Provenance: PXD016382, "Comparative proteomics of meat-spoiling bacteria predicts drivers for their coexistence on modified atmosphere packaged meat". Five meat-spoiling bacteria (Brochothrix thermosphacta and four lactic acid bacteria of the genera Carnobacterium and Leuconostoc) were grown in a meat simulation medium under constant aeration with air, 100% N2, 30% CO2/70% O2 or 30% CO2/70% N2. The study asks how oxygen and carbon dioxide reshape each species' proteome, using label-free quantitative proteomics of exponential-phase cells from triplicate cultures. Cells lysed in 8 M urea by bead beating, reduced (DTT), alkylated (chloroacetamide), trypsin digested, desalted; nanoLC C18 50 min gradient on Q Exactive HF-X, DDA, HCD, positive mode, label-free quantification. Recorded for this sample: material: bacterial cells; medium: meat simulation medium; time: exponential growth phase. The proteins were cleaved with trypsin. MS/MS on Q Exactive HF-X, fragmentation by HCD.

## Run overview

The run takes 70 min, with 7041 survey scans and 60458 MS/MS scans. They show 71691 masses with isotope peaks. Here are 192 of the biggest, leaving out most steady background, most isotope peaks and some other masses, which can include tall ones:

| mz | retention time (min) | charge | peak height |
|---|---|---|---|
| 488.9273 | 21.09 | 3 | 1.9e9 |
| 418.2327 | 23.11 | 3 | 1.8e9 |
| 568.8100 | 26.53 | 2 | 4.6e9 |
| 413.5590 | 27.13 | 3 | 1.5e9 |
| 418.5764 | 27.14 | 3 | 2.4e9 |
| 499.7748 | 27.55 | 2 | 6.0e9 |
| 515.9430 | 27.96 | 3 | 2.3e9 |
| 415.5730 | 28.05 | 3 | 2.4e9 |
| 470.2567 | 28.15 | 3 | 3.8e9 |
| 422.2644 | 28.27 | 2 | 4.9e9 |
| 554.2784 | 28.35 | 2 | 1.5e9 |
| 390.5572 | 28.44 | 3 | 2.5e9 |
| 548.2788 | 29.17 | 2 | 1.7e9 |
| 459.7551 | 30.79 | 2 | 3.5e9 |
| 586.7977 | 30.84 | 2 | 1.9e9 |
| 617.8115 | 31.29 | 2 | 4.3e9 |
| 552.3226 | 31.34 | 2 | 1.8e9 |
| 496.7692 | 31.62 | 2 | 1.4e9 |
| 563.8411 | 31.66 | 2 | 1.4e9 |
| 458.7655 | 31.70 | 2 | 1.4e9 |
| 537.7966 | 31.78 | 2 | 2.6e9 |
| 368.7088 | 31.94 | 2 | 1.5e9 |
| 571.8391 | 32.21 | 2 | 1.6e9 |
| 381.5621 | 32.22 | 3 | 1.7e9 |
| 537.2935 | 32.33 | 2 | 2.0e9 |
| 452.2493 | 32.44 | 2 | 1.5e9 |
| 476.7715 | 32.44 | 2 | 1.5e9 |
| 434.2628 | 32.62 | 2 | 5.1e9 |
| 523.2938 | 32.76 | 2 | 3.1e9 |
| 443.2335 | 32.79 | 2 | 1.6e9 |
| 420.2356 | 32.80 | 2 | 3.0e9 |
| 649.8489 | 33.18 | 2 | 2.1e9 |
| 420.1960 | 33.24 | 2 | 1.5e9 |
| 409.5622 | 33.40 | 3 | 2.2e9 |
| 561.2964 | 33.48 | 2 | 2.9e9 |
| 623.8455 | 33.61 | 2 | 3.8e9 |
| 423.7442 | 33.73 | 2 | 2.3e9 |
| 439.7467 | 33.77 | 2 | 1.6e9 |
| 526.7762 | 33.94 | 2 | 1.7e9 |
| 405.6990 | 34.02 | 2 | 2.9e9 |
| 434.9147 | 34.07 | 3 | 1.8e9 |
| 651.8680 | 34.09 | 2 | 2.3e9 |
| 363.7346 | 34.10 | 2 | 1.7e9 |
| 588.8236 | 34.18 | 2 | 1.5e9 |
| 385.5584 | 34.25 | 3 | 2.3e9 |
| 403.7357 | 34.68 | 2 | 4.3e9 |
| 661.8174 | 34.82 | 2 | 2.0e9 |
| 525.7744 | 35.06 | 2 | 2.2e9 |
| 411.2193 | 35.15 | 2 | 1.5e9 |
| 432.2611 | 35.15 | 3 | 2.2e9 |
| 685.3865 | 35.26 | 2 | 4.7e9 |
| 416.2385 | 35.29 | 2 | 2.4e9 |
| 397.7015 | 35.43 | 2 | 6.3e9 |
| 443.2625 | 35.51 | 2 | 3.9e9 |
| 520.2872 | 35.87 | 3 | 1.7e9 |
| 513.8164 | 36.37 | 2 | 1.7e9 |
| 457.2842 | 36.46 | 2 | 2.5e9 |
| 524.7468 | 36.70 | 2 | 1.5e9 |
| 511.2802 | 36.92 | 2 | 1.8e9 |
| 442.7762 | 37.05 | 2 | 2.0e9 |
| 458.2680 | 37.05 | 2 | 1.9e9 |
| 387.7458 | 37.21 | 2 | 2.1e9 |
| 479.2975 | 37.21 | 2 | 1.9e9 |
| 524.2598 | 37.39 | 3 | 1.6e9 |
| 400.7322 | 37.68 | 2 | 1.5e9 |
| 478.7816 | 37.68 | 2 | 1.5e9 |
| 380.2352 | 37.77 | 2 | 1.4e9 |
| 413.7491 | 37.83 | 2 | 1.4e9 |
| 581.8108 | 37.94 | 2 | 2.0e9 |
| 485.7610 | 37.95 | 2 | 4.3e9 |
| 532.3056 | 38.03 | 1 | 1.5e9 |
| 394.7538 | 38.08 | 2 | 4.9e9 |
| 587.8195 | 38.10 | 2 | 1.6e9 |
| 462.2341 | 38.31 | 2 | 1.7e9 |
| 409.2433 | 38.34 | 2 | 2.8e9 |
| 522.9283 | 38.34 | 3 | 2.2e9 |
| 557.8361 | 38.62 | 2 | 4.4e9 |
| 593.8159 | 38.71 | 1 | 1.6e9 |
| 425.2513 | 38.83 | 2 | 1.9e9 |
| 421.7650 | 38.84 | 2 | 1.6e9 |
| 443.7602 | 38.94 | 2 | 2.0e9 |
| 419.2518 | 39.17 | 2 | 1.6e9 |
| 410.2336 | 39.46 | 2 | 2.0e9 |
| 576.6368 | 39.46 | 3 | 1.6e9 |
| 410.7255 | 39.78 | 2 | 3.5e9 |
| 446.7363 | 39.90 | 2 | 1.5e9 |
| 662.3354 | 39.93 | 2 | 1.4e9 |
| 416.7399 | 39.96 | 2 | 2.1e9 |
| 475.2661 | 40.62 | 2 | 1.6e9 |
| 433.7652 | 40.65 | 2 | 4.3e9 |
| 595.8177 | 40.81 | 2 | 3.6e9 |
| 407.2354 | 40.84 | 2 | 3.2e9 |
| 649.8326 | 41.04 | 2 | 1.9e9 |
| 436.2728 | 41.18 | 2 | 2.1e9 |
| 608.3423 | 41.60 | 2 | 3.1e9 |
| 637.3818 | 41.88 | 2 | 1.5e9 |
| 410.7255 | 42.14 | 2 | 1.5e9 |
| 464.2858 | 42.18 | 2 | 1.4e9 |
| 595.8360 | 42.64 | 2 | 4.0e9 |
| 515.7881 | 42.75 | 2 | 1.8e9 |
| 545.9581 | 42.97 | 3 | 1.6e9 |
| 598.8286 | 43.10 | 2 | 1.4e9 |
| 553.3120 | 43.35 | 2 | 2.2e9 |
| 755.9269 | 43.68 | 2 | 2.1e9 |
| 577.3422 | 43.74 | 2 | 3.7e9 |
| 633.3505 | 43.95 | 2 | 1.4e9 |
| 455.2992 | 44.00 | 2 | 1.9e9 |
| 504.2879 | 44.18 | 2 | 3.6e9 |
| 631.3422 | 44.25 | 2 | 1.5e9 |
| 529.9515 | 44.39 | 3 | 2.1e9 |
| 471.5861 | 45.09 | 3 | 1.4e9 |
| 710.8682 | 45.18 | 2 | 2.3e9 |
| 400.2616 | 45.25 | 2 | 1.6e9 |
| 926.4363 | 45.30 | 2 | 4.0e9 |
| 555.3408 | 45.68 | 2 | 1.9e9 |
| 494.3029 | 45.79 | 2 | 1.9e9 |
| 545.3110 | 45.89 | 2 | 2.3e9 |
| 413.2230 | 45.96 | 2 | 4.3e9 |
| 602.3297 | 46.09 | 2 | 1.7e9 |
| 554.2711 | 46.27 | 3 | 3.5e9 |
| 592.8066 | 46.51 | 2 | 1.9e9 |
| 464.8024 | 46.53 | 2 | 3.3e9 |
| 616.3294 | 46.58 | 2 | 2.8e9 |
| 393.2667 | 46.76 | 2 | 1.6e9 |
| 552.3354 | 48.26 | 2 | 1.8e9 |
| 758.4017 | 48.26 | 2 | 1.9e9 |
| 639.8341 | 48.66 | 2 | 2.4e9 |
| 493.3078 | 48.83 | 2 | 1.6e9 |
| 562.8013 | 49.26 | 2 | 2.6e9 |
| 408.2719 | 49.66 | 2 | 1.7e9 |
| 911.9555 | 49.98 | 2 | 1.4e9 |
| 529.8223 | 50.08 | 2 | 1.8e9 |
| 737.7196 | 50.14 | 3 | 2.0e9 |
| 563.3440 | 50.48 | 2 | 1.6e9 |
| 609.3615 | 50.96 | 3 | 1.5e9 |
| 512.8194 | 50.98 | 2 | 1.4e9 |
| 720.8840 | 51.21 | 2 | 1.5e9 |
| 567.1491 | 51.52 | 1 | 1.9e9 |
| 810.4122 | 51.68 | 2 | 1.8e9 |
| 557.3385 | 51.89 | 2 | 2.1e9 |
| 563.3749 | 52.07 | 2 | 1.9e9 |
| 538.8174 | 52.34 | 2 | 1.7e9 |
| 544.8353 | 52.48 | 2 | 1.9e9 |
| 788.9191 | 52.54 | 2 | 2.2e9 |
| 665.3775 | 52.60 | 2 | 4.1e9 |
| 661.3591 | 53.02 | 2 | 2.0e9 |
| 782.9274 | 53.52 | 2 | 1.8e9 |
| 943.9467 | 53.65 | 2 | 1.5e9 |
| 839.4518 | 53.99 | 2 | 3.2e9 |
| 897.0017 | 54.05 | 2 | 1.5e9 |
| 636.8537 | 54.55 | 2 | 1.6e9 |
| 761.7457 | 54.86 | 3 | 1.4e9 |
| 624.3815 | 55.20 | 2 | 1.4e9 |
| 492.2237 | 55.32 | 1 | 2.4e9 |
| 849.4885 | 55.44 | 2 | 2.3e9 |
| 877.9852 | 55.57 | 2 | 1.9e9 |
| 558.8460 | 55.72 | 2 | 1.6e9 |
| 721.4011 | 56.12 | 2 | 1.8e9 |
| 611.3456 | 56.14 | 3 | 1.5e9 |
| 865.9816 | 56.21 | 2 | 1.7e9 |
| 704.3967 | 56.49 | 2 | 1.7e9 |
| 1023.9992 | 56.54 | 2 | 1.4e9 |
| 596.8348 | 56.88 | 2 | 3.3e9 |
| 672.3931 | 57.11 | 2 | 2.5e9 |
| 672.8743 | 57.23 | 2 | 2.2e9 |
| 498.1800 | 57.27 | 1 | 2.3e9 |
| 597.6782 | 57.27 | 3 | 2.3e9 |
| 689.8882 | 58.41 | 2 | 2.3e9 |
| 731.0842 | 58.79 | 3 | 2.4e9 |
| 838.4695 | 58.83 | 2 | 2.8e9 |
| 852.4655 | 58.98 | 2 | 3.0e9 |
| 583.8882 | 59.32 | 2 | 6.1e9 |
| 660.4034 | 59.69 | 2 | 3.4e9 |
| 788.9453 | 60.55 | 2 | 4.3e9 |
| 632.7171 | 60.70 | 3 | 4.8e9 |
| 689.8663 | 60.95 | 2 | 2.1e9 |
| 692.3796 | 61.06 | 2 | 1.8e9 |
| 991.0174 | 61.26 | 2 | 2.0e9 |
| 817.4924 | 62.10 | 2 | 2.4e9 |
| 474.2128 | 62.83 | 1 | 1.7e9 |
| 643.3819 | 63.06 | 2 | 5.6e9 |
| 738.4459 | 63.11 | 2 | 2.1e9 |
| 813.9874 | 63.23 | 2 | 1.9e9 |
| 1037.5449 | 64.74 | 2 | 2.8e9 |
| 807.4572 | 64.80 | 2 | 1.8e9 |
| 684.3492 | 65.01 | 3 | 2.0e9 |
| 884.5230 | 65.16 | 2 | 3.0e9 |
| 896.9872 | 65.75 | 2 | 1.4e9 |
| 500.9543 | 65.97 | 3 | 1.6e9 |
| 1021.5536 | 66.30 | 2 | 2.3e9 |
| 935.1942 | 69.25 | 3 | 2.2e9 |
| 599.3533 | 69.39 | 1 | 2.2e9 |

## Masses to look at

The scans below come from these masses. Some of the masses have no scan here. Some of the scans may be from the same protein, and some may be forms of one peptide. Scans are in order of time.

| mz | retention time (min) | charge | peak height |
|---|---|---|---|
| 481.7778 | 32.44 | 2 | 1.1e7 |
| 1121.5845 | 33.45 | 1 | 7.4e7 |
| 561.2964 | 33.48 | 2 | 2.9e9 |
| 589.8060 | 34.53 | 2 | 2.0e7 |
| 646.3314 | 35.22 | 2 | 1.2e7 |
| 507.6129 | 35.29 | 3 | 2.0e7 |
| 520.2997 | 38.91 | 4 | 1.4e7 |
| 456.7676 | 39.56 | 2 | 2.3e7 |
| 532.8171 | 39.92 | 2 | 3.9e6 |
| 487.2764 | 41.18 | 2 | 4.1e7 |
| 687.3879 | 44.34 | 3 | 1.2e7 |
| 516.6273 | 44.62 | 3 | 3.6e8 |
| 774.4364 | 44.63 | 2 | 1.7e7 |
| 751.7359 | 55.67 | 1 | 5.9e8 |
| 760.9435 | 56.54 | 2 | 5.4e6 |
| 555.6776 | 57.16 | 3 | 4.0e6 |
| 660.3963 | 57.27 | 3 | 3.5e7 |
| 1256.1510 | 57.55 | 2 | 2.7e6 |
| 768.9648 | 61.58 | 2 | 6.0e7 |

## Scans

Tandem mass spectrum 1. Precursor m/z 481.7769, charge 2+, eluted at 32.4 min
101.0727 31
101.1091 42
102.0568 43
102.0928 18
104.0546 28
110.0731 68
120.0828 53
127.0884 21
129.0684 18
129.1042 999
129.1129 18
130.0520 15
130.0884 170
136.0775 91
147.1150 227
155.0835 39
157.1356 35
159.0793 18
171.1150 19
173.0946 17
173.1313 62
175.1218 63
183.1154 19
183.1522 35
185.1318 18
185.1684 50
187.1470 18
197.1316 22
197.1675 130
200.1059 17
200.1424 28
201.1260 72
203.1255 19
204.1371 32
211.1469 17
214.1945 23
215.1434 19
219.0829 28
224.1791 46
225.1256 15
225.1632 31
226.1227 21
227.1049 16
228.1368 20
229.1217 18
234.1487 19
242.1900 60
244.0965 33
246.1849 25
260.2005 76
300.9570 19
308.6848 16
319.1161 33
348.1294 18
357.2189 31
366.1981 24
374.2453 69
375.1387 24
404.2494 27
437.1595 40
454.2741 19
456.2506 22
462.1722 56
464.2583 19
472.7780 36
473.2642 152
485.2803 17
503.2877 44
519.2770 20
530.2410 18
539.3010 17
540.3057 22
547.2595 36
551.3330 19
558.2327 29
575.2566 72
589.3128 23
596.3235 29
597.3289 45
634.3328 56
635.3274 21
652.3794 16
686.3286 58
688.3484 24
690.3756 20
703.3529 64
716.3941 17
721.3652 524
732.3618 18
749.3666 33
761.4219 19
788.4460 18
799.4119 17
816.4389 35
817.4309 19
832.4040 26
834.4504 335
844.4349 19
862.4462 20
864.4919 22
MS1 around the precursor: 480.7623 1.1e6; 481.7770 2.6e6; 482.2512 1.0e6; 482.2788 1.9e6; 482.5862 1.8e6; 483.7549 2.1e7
Labelled peaks: 129.10 (y1-H2O), 721.37 (y6), 834.45 (y7), 147.12 (y1), 130.09 (y1-NH3), 473.26 (precursor-NH3 2+), 260.20 (y2), 374.25 (y3), 703.35 (b6), 242.19 (b2), 686.33 (b6-NH3), 634.33 (y5), 462.17 (int(SMEN)), 224.18 (b2-H2O), 503.29 (y4), 102.06 (imm. E), 101.11 (a1), 816.44 (b7), 357.22 (y3-NH3), 225.16 (b2-NH3), 104.05 (imm. M), 375.14 (int(MEN)), 589.31 (b5), 214.19 (a2), 817.43 (y7-NH3), 788.45 (a7), 348.13 (int(SME)), 799.41 (b7-NH3), 485.28 (y4-H2O)
Interpretation: KLSMENIK
P(correct): 99%
Competing matches: none found
Source protein: UDP-N-acetylglucosamine--N-acetylmuramyl-(pentapeptide) pyrophosphoryl-undecaprenol N-acetylglucosamine transferase (murG, A0A1D2JR26)

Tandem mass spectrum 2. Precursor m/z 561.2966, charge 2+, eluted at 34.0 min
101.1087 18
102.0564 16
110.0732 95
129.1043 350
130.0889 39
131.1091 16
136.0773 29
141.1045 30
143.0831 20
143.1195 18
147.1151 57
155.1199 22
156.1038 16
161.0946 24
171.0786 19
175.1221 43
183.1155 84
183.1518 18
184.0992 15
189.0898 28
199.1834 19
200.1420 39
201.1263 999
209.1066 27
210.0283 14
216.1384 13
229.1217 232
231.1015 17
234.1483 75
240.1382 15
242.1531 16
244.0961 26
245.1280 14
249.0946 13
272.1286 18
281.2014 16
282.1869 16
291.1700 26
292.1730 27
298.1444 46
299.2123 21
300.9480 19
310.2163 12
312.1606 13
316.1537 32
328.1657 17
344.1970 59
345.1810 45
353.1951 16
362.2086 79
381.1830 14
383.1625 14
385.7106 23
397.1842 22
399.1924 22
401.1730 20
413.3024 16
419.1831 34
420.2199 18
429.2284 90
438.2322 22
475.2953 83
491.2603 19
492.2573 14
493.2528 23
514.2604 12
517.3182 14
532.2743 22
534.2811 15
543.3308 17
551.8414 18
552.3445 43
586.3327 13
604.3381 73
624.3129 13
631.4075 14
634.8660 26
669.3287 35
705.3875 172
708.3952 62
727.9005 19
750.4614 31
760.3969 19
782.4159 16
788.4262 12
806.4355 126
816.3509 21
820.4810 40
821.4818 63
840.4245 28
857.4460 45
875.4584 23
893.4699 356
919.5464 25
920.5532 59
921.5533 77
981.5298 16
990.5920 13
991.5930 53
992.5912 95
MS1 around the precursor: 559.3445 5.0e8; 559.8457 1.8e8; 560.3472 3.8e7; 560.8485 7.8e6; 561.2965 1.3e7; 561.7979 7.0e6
Labelled peaks: 201.13 (a2), 893.47 (y8), 129.10 (y1-H2O), 229.12 (b2), 705.39 (y6), 806.44 (y7), 475.30 (y4), 362.21 (y3), 234.15 (y2), 604.34 (y5), 344.20 (y3-H2O), 147.12 (y1), 298.14 (b3-H2O), 345.18 (y3-NH3), 130.09 (y1-NH3), 419.18 (int(STTE)), 316.15 (b3), 189.09 (int(ST)), 161.09 (int(ST-CO)), 875.46 (y8-H2O), 399.19 (b4-H2O), 438.23 (y8-H2O 2+), 171.08 (int(ST-H2O)), 101.11 (imm. K), 231.10 (int(TE)), 242.15 (int(IQ)), 353.20 (y6 2+), 102.06 (imm. E), 216.14 (y2-H2O), 586.33 (y5-H2O), 788.43 (y7-H2O)
Interpretation: DLSTTEIQSK
P(correct): 99%
Competing matches: none found
Source protein: Large ribosomal subunit protein uL29 (rpmC, A0A1D2L5H8)

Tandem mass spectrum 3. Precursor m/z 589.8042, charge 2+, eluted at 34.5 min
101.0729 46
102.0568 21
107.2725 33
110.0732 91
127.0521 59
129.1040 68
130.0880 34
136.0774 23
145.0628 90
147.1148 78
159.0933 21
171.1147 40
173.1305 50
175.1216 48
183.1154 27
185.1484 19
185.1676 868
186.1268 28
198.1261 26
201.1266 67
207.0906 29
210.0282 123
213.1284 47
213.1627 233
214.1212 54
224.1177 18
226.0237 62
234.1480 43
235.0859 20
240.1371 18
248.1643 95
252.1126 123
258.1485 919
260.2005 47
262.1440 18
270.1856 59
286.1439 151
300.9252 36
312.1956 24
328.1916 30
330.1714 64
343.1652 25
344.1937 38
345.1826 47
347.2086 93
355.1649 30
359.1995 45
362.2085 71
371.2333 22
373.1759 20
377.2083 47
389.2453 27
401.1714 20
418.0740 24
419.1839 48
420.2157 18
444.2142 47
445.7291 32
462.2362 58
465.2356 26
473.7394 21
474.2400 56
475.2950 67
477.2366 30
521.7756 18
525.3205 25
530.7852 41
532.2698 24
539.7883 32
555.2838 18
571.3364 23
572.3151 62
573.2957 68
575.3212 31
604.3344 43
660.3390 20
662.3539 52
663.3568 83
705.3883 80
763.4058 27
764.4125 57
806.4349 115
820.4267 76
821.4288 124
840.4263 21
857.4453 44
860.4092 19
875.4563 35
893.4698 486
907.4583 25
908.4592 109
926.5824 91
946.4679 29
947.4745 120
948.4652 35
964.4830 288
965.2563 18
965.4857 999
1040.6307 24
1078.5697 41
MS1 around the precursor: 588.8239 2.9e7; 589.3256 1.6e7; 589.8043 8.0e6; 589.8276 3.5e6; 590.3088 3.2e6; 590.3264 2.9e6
Compared with scan 2, this peptide measures about 57.02 Da heavier. Shared peaks include scan 2's y1, y2, y3, y4, y5, y6, y7 and y8. Moved by the same mass: that scan's b2 to 286.14, b3 to 373.18.
Labelled peaks: 258.15 (a2), 893.47 (y8), 286.14 (b2), 806.43 (y7), 145.06 (a1), 705.39 (y6), 147.11 (y1), 362.21 (y3), 129.10 (y1-H2O), 475.30 (y4), 419.18 (int(STTE)), 345.18 (a3), 101.07 (imm. Q), 234.15 (y2), 604.33 (y5), 344.19 (y3-H2O), 875.46 (y8-H2O), 130.09 (y1-NH3), 355.16 (b3-H2O), 102.06 (imm. E), 373.18 (b3)
Interpretation: (+57.02)-DLSTTEIQSK
P(correct): 60%
Competing matches: D(+57.02)LSTTEIQSK, probability 10%
Source protein: Large ribosomal subunit protein uL29 (rpmC, A0A1D2L5H8), if the peptide is right

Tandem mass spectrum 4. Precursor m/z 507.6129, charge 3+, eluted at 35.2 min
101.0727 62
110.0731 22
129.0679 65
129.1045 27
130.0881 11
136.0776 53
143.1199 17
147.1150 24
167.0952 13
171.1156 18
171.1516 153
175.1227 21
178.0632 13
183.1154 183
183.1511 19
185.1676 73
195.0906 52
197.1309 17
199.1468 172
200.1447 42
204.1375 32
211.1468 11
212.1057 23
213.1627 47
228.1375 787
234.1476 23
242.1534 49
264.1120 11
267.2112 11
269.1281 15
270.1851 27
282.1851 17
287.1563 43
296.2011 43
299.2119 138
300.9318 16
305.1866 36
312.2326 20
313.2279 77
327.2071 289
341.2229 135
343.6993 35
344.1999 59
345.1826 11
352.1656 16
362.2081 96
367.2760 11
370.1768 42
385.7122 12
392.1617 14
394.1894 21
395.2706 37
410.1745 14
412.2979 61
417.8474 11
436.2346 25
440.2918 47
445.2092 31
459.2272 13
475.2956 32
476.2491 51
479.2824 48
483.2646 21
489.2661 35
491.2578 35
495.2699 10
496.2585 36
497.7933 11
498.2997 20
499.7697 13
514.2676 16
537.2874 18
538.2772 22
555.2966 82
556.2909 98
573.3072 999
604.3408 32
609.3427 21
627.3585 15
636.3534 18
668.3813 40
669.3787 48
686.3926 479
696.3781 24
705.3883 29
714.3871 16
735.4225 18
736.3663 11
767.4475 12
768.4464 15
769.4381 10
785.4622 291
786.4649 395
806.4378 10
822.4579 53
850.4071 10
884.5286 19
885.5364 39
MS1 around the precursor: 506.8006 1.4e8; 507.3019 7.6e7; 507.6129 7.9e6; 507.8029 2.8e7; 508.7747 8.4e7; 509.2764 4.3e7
Labelled peaks: 686.39 (a6), 362.21 (y3), 101.07 (imm. Q), 344.20 (y3-H2O), 496.26 (b4-H2O), 475.30 (y4), 604.34 (y5), 705.39 (y6), 129.10 (y1-H2O), 147.12 (y1), 696.38 (b6-H2O), 234.15 (y2), 609.34 (b5-H2O), 714.39 (b6), 514.27 (b4), 627.36 (b5), 345.18 (y3-NH3), 130.09 (y1-NH3), 495.27 (y9-NH3 2+), 806.44 (y7)
Interpretation: EIRDLSTTEIQSK via the M+1 peak
P(correct): 90%
Competing matches: none found
Source protein: Large ribosomal subunit protein uL29 (rpmC, A0A1D2L5H8)

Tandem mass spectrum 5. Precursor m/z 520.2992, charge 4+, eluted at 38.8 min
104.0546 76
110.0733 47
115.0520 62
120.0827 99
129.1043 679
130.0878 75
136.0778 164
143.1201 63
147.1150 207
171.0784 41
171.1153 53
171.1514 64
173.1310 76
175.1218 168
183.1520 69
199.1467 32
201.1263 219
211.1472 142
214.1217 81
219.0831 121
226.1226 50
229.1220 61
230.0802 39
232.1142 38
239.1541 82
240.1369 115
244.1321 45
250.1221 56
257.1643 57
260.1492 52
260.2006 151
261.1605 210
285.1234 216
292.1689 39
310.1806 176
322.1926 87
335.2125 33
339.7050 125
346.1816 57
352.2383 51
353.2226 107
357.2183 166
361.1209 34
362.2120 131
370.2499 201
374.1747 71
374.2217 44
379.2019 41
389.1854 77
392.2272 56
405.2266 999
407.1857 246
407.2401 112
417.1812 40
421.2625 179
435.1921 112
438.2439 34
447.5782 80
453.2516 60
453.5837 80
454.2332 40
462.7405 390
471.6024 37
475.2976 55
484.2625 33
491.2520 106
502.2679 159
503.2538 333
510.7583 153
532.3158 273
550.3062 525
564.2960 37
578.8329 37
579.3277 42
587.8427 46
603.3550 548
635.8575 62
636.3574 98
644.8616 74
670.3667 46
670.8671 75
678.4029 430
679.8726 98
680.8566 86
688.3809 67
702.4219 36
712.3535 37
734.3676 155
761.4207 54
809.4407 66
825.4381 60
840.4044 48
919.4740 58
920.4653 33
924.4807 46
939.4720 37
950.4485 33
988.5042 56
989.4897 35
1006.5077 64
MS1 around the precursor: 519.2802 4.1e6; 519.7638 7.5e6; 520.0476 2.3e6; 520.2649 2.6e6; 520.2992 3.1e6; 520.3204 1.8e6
Labelled peaks: 129.10 (y1-H2O), 603.36 (y6), 532.32 (y5), 261.16 (y2), 147.12 (y1), 370.25 (b3), 362.21 (y3), 240.14 (b2-NH3), 353.22 (b3-NH3), 120.08 (b2-H2O 2+), 679.87 (b12-NH3 2+), 636.36 (b11-NH3 2+), 239.15 (b2-H2O), 130.09 (y1-NH3), 644.86 (b11 2+), 688.38 (b12 2+), 635.86 (b11-H2O 2+), 257.16 (b2), 392.23 (b10 3+), 475.30 (y4), 352.24 (b3-H2O), 110.07 (imm. H), 587.84 (b10 2+), 244.13 (y2-NH3), 579.33 (b10-NH3 2+), 578.83 (b10-H2O 2+), 702.42 (y7)
Interpretation: QKIPTVIHEQNSVAGLTNK via the M+1 peak
P(correct): 99%
Competing matches: none found
Source protein: UDP-N-acetylglucosamine--N-acetylmuramyl-(pentapeptide) pyrophosphoryl-undecaprenol N-acetylglucosamine transferase (murG, A0A1D2JR26)

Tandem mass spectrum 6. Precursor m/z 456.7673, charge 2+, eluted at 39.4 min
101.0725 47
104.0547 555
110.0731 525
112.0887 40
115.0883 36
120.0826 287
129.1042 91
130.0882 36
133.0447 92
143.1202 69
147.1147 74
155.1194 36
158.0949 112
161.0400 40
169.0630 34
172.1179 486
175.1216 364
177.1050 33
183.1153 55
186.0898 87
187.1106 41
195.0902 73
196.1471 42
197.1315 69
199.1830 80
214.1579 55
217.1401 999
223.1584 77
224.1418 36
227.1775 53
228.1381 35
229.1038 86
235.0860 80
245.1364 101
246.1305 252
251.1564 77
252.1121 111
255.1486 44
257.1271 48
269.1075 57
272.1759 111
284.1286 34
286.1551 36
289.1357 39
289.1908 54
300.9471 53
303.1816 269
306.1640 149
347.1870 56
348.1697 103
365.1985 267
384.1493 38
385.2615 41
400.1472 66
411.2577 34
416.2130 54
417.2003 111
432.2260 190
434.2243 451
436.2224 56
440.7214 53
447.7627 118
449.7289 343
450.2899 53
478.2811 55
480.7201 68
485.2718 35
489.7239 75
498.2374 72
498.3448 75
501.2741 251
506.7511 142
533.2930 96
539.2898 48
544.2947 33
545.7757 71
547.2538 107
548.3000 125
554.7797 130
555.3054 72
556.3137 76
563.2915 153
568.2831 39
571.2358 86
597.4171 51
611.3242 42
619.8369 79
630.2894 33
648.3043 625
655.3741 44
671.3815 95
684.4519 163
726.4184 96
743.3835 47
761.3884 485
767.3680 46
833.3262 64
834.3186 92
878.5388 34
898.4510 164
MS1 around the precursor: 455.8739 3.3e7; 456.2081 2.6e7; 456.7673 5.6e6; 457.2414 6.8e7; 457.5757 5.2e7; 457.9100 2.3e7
Labelled peaks: none
Interpretation: no peptide assigned

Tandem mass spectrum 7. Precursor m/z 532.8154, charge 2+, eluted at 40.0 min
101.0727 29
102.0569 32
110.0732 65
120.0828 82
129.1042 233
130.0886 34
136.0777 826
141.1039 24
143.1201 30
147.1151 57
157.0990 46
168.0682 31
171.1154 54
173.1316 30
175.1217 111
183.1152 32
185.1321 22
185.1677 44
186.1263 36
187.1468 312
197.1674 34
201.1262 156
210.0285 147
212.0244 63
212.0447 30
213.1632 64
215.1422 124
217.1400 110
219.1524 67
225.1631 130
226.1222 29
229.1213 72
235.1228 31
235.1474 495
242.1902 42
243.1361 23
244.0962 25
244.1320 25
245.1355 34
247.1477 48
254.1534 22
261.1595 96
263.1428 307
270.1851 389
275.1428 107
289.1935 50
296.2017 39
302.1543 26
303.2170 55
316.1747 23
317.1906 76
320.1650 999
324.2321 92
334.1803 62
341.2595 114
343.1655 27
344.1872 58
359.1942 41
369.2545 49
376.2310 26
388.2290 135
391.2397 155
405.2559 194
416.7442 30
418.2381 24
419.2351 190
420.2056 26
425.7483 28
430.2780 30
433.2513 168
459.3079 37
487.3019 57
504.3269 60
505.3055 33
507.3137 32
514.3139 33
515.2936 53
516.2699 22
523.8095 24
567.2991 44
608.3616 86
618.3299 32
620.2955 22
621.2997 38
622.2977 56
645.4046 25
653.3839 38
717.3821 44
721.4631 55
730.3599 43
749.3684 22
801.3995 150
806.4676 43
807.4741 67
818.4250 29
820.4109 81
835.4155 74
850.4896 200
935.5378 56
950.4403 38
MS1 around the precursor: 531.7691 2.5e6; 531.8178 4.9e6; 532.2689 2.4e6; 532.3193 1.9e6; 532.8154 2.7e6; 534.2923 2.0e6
Labelled peaks: 187.15 (a2), 850.49 (y7), 215.14 (b2), 175.12 (y1), 608.36 (y5), 120.08 (imm. F), 344.19 (b3), 303.22 (y2), 507.31 (y4), 102.06 (imm. E), 416.74 (y7-H2O 2+), 425.75 (y7 2+), 523.81 (precursor-H2O 2+)
Interpretation: TIEITGFKR
P(correct): 70%
Competing matches: none found
Source protein: UDP-N-acetylglucosamine--N-acetylmuramyl-(pentapeptide) pyrophosphoryl-undecaprenol N-acetylglucosamine transferase (murG, A0A1D2JR26), if the peptide is right
Looks chimeric with: YVAYSASFR, 2+, precursor 532.27. Ions: 263.14 (b2), 334.18 (b3), 567.30 (y5), 730.36 (y6), 801.40 (y7)

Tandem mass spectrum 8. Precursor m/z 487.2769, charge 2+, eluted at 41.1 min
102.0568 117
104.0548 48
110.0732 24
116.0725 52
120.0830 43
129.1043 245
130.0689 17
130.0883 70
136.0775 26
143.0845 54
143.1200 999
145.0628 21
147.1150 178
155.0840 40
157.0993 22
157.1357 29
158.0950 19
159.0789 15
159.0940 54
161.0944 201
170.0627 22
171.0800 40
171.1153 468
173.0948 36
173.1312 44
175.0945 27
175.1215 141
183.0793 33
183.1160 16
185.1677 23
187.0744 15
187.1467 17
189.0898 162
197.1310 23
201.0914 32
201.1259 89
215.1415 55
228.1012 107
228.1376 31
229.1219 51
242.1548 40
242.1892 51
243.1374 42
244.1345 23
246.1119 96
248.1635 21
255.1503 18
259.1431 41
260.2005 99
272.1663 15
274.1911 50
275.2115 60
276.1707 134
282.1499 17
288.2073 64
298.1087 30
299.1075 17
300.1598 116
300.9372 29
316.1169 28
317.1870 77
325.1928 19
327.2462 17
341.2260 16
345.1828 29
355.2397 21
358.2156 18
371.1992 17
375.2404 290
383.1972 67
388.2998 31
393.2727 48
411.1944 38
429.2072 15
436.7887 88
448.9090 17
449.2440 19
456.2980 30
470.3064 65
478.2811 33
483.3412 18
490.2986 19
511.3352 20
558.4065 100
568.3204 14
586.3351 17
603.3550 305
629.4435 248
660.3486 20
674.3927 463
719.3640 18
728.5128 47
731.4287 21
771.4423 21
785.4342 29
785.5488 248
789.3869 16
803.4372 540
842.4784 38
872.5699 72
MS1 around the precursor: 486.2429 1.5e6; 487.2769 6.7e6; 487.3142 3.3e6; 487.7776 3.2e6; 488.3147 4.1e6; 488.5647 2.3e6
Labelled peaks: 143.12 (a2), 803.44 (y7), 171.12 (b2), 674.39 (y6), 603.36 (y5), 375.24 (y3), 175.12 (y1), 276.17 (y2), 102.06 (imm. E), 300.16 (b3), 201.13 (int(VT)), 215.14 (int(LE-CO)), 229.12 (int(DI)), 173.13 (int(VT-CO)), 243.14 (int(LE)), 259.14 (y2-NH3), 173.09 (int(EA-CO)), 183.08 (int(EA-H2O)), 201.09 (int(EA)), 298.11 (int(EAD-H2O)), 785.43 (y7-H2O), 316.12 (int(EAD)), 158.10 (y1-NH3), 358.22 (y3-NH3), 371.20 (b4), 282.15 (b3-H2O), 183.12 (int(VT-H2O)), 429.21 (int(LEAD)), 159.08 (int(AD-CO)), 272.17 (a3), 187.07 (int(AD))
Interpretation: GLEADIVTR
P(correct): 99%
Competing matches: none found
Source protein: UDP-N-acetylglucosamine--N-acetylmuramyl-(pentapeptide) pyrophosphoryl-undecaprenol N-acetylglucosamine transferase (murG, A0A1D2JR26)

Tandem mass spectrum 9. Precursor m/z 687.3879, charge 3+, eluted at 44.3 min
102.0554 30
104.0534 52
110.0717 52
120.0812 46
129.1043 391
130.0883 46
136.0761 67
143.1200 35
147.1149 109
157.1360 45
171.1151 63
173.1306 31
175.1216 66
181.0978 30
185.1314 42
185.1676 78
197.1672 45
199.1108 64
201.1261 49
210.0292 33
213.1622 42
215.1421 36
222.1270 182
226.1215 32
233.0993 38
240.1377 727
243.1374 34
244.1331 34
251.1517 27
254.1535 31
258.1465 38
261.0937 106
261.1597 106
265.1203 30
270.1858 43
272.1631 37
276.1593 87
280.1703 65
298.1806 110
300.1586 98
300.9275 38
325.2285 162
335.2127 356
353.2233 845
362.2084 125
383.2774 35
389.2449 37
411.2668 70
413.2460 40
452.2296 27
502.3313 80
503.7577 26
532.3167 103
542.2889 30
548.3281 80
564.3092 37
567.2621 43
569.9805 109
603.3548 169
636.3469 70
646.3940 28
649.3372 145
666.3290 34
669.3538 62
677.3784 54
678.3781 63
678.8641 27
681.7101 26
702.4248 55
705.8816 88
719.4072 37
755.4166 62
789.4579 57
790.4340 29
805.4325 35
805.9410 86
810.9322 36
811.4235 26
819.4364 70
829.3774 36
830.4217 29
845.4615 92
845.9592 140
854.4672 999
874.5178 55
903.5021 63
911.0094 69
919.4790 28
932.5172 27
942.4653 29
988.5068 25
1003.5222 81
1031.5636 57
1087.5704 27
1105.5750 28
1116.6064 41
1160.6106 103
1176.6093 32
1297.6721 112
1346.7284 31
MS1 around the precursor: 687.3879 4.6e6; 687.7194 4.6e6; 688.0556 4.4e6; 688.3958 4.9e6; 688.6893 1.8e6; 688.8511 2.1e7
Labelled peaks: 854.47 (y16 2+), 353.22 (b3), 240.14 (b2), 129.10 (y1-H2O), 335.21 (b3-H2O), 222.13 (b2-H2O), 603.35 (y6), 325.23 (a3), 649.34 (y12 2+), 845.96 (y16-NH3 2+), 362.21 (y3), 1297.67 (y12), 298.18 (int(PTV)), 569.98 (y16 3+), 147.11 (y1), 261.16 (y2), 1160.61 (y11), 532.32 (y5), 845.46 (y16-H2O 2+), 705.88 (y13 2+), 805.94 (y15 2+), 548.33 (int(PTVIH)), 185.17 (int(VI-CO)), 636.35 (b11 2+), 411.27 (int(IPTV)), 911.01 (y17 2+), 280.17 (int(PTV-H2O)), 199.11 (int(PT)), 903.50 (y9), 171.12 (int(VA)), 755.42 (y14 2+), 1031.56 (y10), 789.46 (y8), 702.42 (y7), 110.07 (imm. H), 201.13 (int(TV)), 130.09 (y1-NH3), 213.16 (int(VI)), 258.15 (y5-NH3 2+), 272.16 (int(GLT)), 215.14 (int(LT)), 143.12 (int(VA-CO)), 244.13 (y2-NH3), 173.13 (int(TV-CO)), 254.15 (int(GLT-H2O)), 181.10 (int(PT-H2O)), 102.06 (imm. E), 251.15 (int(IH)), 681.71 (precursor-NH3 3+)
Interpretation: (-17.03)-QKIPTVIHEQNSVAGLTNK
P(correct): 99%
Competing matches: none found
Source protein: UDP-N-acetylglucosamine--N-acetylmuramyl-(pentapeptide) pyrophosphoryl-undecaprenol N-acetylglucosamine transferase (murG, A0A1D2JR26)

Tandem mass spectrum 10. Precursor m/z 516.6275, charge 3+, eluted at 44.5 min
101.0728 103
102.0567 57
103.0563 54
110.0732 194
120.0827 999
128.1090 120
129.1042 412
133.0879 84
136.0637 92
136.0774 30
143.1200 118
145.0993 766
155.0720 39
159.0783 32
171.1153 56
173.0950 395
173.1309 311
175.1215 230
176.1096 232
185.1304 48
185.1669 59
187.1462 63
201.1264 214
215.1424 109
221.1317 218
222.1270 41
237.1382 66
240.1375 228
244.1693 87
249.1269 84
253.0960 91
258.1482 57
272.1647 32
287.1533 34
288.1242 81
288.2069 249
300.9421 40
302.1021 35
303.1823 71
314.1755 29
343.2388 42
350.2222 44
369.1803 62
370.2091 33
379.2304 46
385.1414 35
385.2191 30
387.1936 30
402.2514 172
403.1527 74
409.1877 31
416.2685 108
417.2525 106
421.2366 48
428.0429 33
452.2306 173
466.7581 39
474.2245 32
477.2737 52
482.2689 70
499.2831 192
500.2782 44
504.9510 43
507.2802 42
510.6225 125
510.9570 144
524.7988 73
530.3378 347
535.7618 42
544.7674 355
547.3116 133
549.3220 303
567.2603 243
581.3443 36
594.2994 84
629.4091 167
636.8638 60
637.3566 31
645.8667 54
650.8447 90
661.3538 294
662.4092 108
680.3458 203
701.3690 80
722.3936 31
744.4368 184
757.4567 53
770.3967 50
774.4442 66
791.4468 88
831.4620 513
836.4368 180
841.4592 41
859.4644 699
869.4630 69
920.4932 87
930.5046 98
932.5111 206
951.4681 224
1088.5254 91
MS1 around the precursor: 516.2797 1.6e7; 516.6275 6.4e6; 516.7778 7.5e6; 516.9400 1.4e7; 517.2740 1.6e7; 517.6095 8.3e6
Labelled peaks: 120.08 (imm. F), 549.32 (y4), 288.21 (y2), 175.12 (y1), 240.14 (b2-H2O), 452.23 (y7-NH3 2+), 402.25 (y3), 510.96 (precursor-NH3 3+), 510.62 (precursor-H2O 3+), 662.41 (y5), 791.45 (y6), 920.49 (y7), 524.80 (y8 2+), 482.27 (b4-H2O), 369.18 (b3-H2O), 636.86 (y10-H2O 2+), 258.15 (b2), 102.06 (a1), 645.87 (y10 2+), 500.28 (b4), 581.34 (y9 2+), 370.21 (b6-H2O 2+), 637.36 (y10-NH3 2+), 385.22 (y3-NH3), 387.19 (b3)
Interpretation: EKELKEELFNLR
P(correct): 99%
Competing matches: none found
Source protein: Large ribosomal subunit protein uL29 (rpmC, A0A1D2L5H8)
Looks chimeric with: VTGLNMLQR, 2+, precursor 516.30. Ions: 201.13 (b2), 303.18 (y2), 416.27 (y3), 547.31 (y4), 661.35 (y5), 774.44 (y6), 831.46 (y7), 932.51 (y8)

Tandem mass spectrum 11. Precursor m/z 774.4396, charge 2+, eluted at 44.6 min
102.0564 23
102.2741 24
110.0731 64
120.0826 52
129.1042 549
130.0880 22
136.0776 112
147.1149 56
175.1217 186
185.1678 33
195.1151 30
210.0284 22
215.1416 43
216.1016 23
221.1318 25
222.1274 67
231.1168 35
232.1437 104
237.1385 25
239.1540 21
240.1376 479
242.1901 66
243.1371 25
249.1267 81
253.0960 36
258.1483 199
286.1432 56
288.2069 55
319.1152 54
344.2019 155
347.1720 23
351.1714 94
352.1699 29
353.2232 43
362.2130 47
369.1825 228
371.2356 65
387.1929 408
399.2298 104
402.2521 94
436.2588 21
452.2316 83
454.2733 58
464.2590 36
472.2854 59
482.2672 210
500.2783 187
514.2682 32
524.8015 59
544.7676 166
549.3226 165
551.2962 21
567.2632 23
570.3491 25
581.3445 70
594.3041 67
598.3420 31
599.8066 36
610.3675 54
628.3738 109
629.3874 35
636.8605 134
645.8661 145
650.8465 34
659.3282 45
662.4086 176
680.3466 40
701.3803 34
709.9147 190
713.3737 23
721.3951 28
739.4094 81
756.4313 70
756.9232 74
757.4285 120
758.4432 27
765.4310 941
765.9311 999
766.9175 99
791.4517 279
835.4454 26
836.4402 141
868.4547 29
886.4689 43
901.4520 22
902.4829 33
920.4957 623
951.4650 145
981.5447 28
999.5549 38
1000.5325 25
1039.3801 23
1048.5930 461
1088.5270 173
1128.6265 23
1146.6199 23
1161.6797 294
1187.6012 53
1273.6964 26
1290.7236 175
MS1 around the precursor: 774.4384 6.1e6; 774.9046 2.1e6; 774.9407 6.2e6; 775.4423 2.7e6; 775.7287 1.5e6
The same neutral mass as scan 10, in a different charge state and at about the same time. Shared peaks include that scan's y3, y4, y5, y6, y7, y8 2+, y9 2+ and y10 2+.
Labelled peaks: 765.93 (precursor-H2O 2+ 13C), 765.43 (precursor-H2O 2+), 920.50 (y7), 240.14 (b2-H2O), 1048.59 (y8), 387.19 (b3), 1161.68 (y9), 791.45 (y6), 369.18 (b3-H2O), 482.27 (b4-H2O), 258.15 (b2), 709.91 (y11 2+), 500.28 (b4), 175.12 (y1), 662.41 (y5), 1290.72 (y10), 549.32 (y4), 645.87 (y10 2+), 636.86 (y10-H2O 2+), 628.37 (b5), 402.25 (y3), 739.41 (b6-H2O), 581.34 (y9 2+), 242.19 (int(LK)), 371.24 (int(KEL)), 472.29 (a4), 524.80 (y8 2+), 288.21 (y2), 610.37 (b5-H2O), 120.08 (imm. F), 886.47 (b7), 353.22 (int(KEL-H2O)), 215.14 (int(EL-CO)), 999.55 (b8), 902.48 (y7-H2O), 868.45 (b7-H2O), 981.54 (b8-H2O), 1273.70 (y10-NH3), 243.14 (int(EL)), 102.06 (a1), 1146.62 (b9)
Interpretation: EKELKEELFNLR
P(correct): 99%
Competing matches: none found
Source protein: Large ribosomal subunit protein uL29 (rpmC, A0A1D2L5H8)

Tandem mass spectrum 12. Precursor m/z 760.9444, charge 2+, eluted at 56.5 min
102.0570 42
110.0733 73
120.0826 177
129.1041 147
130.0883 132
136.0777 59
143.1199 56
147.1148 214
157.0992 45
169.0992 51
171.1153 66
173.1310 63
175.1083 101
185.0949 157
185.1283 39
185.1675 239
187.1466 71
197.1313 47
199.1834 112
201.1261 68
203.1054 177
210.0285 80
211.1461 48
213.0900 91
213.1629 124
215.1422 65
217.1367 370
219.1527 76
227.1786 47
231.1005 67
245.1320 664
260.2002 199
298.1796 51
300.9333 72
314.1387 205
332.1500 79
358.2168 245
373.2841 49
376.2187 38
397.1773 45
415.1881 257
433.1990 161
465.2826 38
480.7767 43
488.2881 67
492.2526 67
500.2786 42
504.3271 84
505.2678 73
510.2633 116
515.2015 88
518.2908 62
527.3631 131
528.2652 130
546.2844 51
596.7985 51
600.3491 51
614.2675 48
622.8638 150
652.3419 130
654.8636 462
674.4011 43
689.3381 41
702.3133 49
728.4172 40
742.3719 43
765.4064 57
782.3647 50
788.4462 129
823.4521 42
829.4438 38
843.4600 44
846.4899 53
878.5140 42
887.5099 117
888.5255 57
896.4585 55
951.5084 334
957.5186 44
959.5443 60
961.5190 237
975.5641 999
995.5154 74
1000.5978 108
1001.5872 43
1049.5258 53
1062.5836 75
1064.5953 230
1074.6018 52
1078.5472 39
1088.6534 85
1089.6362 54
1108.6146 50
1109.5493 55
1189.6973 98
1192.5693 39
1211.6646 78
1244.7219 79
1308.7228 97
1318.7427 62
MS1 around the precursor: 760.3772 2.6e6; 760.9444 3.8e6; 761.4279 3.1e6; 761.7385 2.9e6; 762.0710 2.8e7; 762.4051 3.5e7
Labelled peaks: 654.86 (y11 2+), 951.51 (y8), 358.22 (int(PFI)), 185.17 (a2), 1064.60 (y9), 147.11 (y1), 260.20 (y2), 120.08 (imm. F), 622.86 (y11-CH4SO 2+), 129.10 (y1-H2O), 130.09 (y1-NH3), 527.36 (y5), 788.45 (y7), 213.16 (b2), 887.51 (y8-CH4SO), 1000.60 (y9-CH4SO), 1308.72 (y11), 1244.72 (y11-CH4SO), 1211.66 (y10), 136.08 (imm. Y), 782.36 (int(PFIYNM(+15.99))), 674.40 (y6)
Interpretation: IVPFIYNM(+15.99)PAVLK
P(correct): 99%
Competing matches: none found
Source protein: UDP-N-acetylglucosamine--N-acetylmuramyl-(pentapeptide) pyrophosphoryl-undecaprenol N-acetylglucosamine transferase (murG, A0A1D2JR26)
Looks chimeric with: TTETLPLIFEQTK, 2+, precursor 760.93. Ions: 203.11 (b2), 332.15 (b3), 433.20 (b4), 505.27 (y4), 546.28 (b5), 652.34 (y5), 878.51 (y7), 975.56 (y8), 1088.65 (y9), 1189.70 (y10), 1318.74 (y11)

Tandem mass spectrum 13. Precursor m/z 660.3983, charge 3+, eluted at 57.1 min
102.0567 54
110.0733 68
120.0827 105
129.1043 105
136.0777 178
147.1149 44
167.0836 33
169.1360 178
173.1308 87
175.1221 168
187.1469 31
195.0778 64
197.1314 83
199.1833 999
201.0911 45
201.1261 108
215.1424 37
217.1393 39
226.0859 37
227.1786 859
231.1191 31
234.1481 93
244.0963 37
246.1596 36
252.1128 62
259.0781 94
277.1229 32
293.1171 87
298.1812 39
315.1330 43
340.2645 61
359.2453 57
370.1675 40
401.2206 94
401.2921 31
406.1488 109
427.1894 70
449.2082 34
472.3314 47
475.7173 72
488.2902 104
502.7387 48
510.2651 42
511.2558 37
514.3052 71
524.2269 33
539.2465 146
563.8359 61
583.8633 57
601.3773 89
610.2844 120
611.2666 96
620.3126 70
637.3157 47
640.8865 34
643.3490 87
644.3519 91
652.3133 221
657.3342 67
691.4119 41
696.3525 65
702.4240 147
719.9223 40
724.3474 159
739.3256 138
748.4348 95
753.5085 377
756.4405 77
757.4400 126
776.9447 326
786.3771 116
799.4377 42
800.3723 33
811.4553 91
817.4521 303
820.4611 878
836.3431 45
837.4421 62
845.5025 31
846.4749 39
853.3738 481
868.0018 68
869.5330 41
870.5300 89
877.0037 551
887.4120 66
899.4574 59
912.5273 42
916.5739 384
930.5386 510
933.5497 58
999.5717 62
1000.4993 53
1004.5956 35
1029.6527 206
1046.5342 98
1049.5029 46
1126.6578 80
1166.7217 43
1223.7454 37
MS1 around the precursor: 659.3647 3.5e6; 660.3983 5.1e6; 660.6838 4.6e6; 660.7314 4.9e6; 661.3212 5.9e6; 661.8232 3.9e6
Labelled peaks: 199.18 (a2), 820.46 (y17 2+), 227.18 (b2), 877.00 (y18 2+), 916.57 (y8), 753.51 (y7), 776.94 (y16 2+), 1029.65 (y9), 136.08 (imm. Y), 175.12 (y1), 201.13 (int(IS)), 748.43 (y15 2+), 811.46 (y17-H2O 2+), 173.13 (int(IS-CO)), 756.44 (b9), 868.00 (y18-H2O 2+), 110.07 (imm. H), 252.11 (int(GGH)), 340.26 (b3), 933.55 (y19 2+), 583.86 (y10 2+), 472.33 (y4), 1166.72 (y10), 691.41 (y13 2+), 719.92 (y14 2+), 1223.75 (y11), 640.89 (y12 2+), 401.29 (y3)
Interpretation: LLISGGGTGGHIYPALALIR
P(correct): 99%
Competing matches: none found
Source protein: UDP-N-acetylglucosamine--N-acetylmuramyl-(pentapeptide) pyrophosphoryl-undecaprenol N-acetylglucosamine transferase (murG, A0A1D2JR26)
Looks chimeric with: QM(+15.99)FLEFFESK, 2+, precursor 661.32. Ions: 147.11 (y1), 234.15 (y2), 510.27 (y4), 657.33 (y5), 786.38 (y6), 1046.53 (y8)

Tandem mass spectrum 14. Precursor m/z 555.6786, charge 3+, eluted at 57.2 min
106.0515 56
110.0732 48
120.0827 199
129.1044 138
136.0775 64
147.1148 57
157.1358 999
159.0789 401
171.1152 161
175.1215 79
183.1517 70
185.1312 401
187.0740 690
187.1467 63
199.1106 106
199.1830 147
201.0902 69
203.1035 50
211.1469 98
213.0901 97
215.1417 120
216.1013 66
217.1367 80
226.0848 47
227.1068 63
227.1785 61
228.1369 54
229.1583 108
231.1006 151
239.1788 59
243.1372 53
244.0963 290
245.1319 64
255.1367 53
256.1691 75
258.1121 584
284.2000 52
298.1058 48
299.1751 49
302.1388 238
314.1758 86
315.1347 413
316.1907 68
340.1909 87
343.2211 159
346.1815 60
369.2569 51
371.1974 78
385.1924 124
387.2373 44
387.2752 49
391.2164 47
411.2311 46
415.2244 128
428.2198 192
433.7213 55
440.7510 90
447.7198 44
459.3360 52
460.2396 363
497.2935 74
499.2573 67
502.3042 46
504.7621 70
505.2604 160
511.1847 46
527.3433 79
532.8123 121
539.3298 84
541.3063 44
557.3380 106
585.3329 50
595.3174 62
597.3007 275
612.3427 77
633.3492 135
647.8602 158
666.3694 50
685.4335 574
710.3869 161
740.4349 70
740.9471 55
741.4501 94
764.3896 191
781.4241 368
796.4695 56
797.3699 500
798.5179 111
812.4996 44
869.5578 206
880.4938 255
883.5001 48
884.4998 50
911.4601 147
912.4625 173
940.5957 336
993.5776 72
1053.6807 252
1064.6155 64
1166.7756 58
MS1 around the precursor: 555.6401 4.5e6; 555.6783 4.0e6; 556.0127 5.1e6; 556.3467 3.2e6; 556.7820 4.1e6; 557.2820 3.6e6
Labelled peaks: 157.14 (a2), 685.43 (y6), 315.13 (int(NEA)), 185.13 (b2), 940.60 (y9), 1053.68 (y10), 869.56 (y8), 428.22 (b4), 343.22 (y6 2+), 129.10 (y1-H2O), 798.52 (y7), 741.45 (y14 2+ 13C), 340.19 (int(LPE)), 314.18 (int(EAI)), 539.33 (int(PELAK)), 527.34 (y10 2+), 612.34 (b6), 256.17 (int(IAA)), 499.26 (b5), 595.32 (b6-NH3), 1166.78 (y11), 147.11 (y1), 796.47 (b8), 740.95 (y14 2+), 459.34 (y4), 369.26 (int(AIIA)), 299.18 (b3), 411.23 (int(ALPE))
Interpretation: ALNEAIIAALPELAKK
P(correct): 99%
Competing matches: none found
Source protein: UDP-N-acetylglucosamine--N-acetylmuramyl-(pentapeptide) pyrophosphoryl-undecaprenol N-acetylglucosamine transferase (murG, A0A1D2JR26)
Looks chimeric with: DAAITEALVALHPMGR, 3+, precursor 555.64. Ions: 175.12 (y1), 187.07 (b2), 258.11 (b3), 371.20 (b4), 460.24 (y4), 597.30 (y5), 710.39 (y6), 781.42 (y7), 880.49 (y8), 993.58 (y9), 1064.62 (y10)

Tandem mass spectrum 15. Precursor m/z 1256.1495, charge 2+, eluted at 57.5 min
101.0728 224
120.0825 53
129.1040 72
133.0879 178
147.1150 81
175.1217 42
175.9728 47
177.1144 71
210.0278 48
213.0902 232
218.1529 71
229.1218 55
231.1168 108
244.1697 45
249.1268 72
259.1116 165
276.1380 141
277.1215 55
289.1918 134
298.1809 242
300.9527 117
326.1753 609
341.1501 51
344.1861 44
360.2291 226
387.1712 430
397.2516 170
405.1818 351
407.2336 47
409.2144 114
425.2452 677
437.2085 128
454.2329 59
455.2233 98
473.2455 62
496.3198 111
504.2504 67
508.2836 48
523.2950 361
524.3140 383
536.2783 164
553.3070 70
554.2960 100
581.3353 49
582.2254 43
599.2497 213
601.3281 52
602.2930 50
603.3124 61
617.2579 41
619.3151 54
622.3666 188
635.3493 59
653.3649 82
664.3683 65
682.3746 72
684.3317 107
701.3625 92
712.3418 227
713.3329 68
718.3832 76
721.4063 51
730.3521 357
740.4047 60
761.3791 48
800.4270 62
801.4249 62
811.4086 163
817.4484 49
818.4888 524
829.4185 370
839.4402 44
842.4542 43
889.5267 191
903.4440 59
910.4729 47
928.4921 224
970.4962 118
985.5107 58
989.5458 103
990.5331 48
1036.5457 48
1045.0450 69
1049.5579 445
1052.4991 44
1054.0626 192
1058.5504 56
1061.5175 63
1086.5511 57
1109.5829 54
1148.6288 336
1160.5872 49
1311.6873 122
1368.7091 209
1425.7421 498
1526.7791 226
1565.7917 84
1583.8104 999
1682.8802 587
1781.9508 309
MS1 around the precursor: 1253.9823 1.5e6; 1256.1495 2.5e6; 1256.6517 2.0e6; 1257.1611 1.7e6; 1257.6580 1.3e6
Labelled peaks: 1583.81 (y16), 425.25 (int(PDIV)), 326.18 (int(PDI)), 1682.88 (y17), 818.49 (y8), 1425.74 (y14), 1049.56 (y10), 387.17 (b3-H2O), 524.31 (int(PDIVV)), 829.42 (b7), 523.30 (y5), 730.35 (b6), 405.18 (b3), 1148.63 (y11), 1781.95 (y18), 213.09 (int(PD)), 712.34 (b6-H2O), 360.23 (y4), 1526.78 (y15), 928.49 (b8), 101.07 (imm. Q), 599.25 (b5-H2O), 1368.71 (y13), 1054.06 (y21 2+), 889.53 (y9), 622.37 (y6), 259.11 (b2-H2O), 811.41 (b7-H2O), 276.14 (int(FQ)), 289.19 (y3), 1311.69 (y12), 1565.79 (y16-H2O), 147.12 (y1), 129.10 (y1-H2O), 249.13 (a2), 218.15 (y2), 801.42 (a7), 454.23 (int(QPDI)), 985.51 (b9), 1086.55 (b10), 229.12 (int(DI)), 277.12 (b2), 1109.58 (y22-NH3 2+), 120.08 (imm. F), 341.15 (int(QPD)), 581.34 (int(PDIVVG)), 910.47 (b8-H2O), 617.26 (b5)
Interpretation: EFQPDIVVGTGGYVC(+57.02)APVVYAAAK
P(correct): 99%
Competing matches: none found
Source protein: UDP-N-acetylglucosamine--N-acetylmuramyl-(pentapeptide) pyrophosphoryl-undecaprenol N-acetylglucosamine transferase (murG, A0A1D2JR26)

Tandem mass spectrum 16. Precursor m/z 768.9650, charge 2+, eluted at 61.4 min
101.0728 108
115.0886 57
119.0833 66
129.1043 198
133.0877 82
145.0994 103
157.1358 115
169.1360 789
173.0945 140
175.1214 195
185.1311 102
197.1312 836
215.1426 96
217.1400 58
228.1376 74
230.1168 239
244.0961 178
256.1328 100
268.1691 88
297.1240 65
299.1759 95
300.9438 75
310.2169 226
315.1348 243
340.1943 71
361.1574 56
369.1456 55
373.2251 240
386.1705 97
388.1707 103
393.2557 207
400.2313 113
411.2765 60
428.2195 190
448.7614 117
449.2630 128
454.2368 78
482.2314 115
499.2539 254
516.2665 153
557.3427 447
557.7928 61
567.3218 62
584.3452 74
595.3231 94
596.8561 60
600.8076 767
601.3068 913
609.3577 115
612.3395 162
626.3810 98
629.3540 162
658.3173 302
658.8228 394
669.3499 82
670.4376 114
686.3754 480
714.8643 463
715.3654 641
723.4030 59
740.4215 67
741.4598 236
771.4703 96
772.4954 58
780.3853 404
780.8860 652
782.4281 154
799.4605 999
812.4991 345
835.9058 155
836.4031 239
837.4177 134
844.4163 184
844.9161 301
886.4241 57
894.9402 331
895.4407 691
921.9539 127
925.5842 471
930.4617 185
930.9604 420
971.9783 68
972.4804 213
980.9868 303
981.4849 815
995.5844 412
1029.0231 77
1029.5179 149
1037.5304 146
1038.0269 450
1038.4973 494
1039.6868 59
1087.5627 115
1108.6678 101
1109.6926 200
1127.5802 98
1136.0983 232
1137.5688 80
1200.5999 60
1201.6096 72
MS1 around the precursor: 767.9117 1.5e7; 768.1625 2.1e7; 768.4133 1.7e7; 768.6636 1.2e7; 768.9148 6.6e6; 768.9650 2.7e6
Relative to scan 14, the neutral mass is about 128.10 Da lighter. Recurring here: scan 14's b2, b3, b4, b5 and b6. Shifted by that mass: scan 14's y8 to 741.46 (y7 here), y9 to 812.50 (y8 here), y10 to 925.58 (y9 here).
Labelled peaks: 925.58 (y9), 812.50 (y8), 499.25 (b5), 741.46 (y7), 129.10 (y1-H2O), 428.22 (b4), 612.34 (b6), 482.23 (b5-NH3), 157.14 (a2), 185.13 (b2), 299.18 (b3), 584.35 (a6)
Interpretation: ALNEAIIAALPELAK
P(correct): 90%
Competing matches: none found
Source protein: UDP-N-acetylglucosamine--N-acetylmuramyl-(pentapeptide) pyrophosphoryl-undecaprenol N-acetylglucosamine transferase (murG, A0A1D2JR26)
Looks chimeric with: KC(+57.02)NLLGLPVITATQMLDSMQNNPRPTR, 4+, precursor 767.91. Ions: 175.12 (y1), 373.23 (y3), 516.27 (b4), 626.38 (y5), 629.35 (b5), 686.38 (b6), 740.42 (y6), 799.46 (b7), 995.58 (b9), 1108.67 (b10), 1200.60 (y10)

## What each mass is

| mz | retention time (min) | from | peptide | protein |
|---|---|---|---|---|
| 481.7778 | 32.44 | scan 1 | KLSMENIK | murG |
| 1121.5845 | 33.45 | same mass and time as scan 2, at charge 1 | DLSTTEIQSK | rpmC |
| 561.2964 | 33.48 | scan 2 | DLSTTEIQSK | rpmC |
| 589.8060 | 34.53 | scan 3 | (+57.02)-DLSTTEIQSK (uncertain) | rpmC, if the peptide is right |
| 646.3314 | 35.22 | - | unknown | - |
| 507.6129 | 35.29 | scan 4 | EIRDLSTTEIQSK via the M+1 peak | rpmC |
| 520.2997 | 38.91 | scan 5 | QKIPTVIHEQNSVAGLTNK via the M+1 peak | murG |
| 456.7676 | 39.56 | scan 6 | unknown | - |
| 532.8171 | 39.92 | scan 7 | TIEITGFKR (uncertain) | murG, if the peptide is right |
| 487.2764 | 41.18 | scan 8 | GLEADIVTR | murG |
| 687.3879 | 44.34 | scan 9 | (-17.03)-QKIPTVIHEQNSVAGLTNK | murG |
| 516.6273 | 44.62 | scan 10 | EKELKEELFNLR | rpmC |
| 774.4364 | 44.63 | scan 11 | EKELKEELFNLR | rpmC |
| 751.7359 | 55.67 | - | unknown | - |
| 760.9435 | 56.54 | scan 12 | IVPFIYNM(+15.99)PAVLK | murG |
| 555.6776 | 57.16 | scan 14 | ALNEAIIAALPELAKK | murG |
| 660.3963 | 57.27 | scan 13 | LLISGGGTGGHIYPALALIR | murG |
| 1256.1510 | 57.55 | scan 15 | EFQPDIVVGTGGYVC(+57.02)APVVYAAAK | murG |
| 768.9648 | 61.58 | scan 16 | ALNEAIIAALPELAK | murG |

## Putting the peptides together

- Scans 1, 5, 8, 9, 12, 13, 14, 15 and 16: 8 peptides of UDP-N-acetylglucosamine--N-acetylmuramyl-(pentapeptide) pyrophosphoryl-undecaprenol N-acetylglucosamine transferase (murG, A0A1D2JR26). These scans cover residues 3-22, 41-49, 65-72, 90-132, 201-216 and 246-258 of its 363 residues. Scan 7 may belong here too.
- Scans 2, 4, 10 and 11: 3 peptides of Large ribosomal subunit protein uL29 (rpmC, A0A1D2L5H8). These scans cover residues 5-29 of its 63 residues. Scan 3 may belong here too.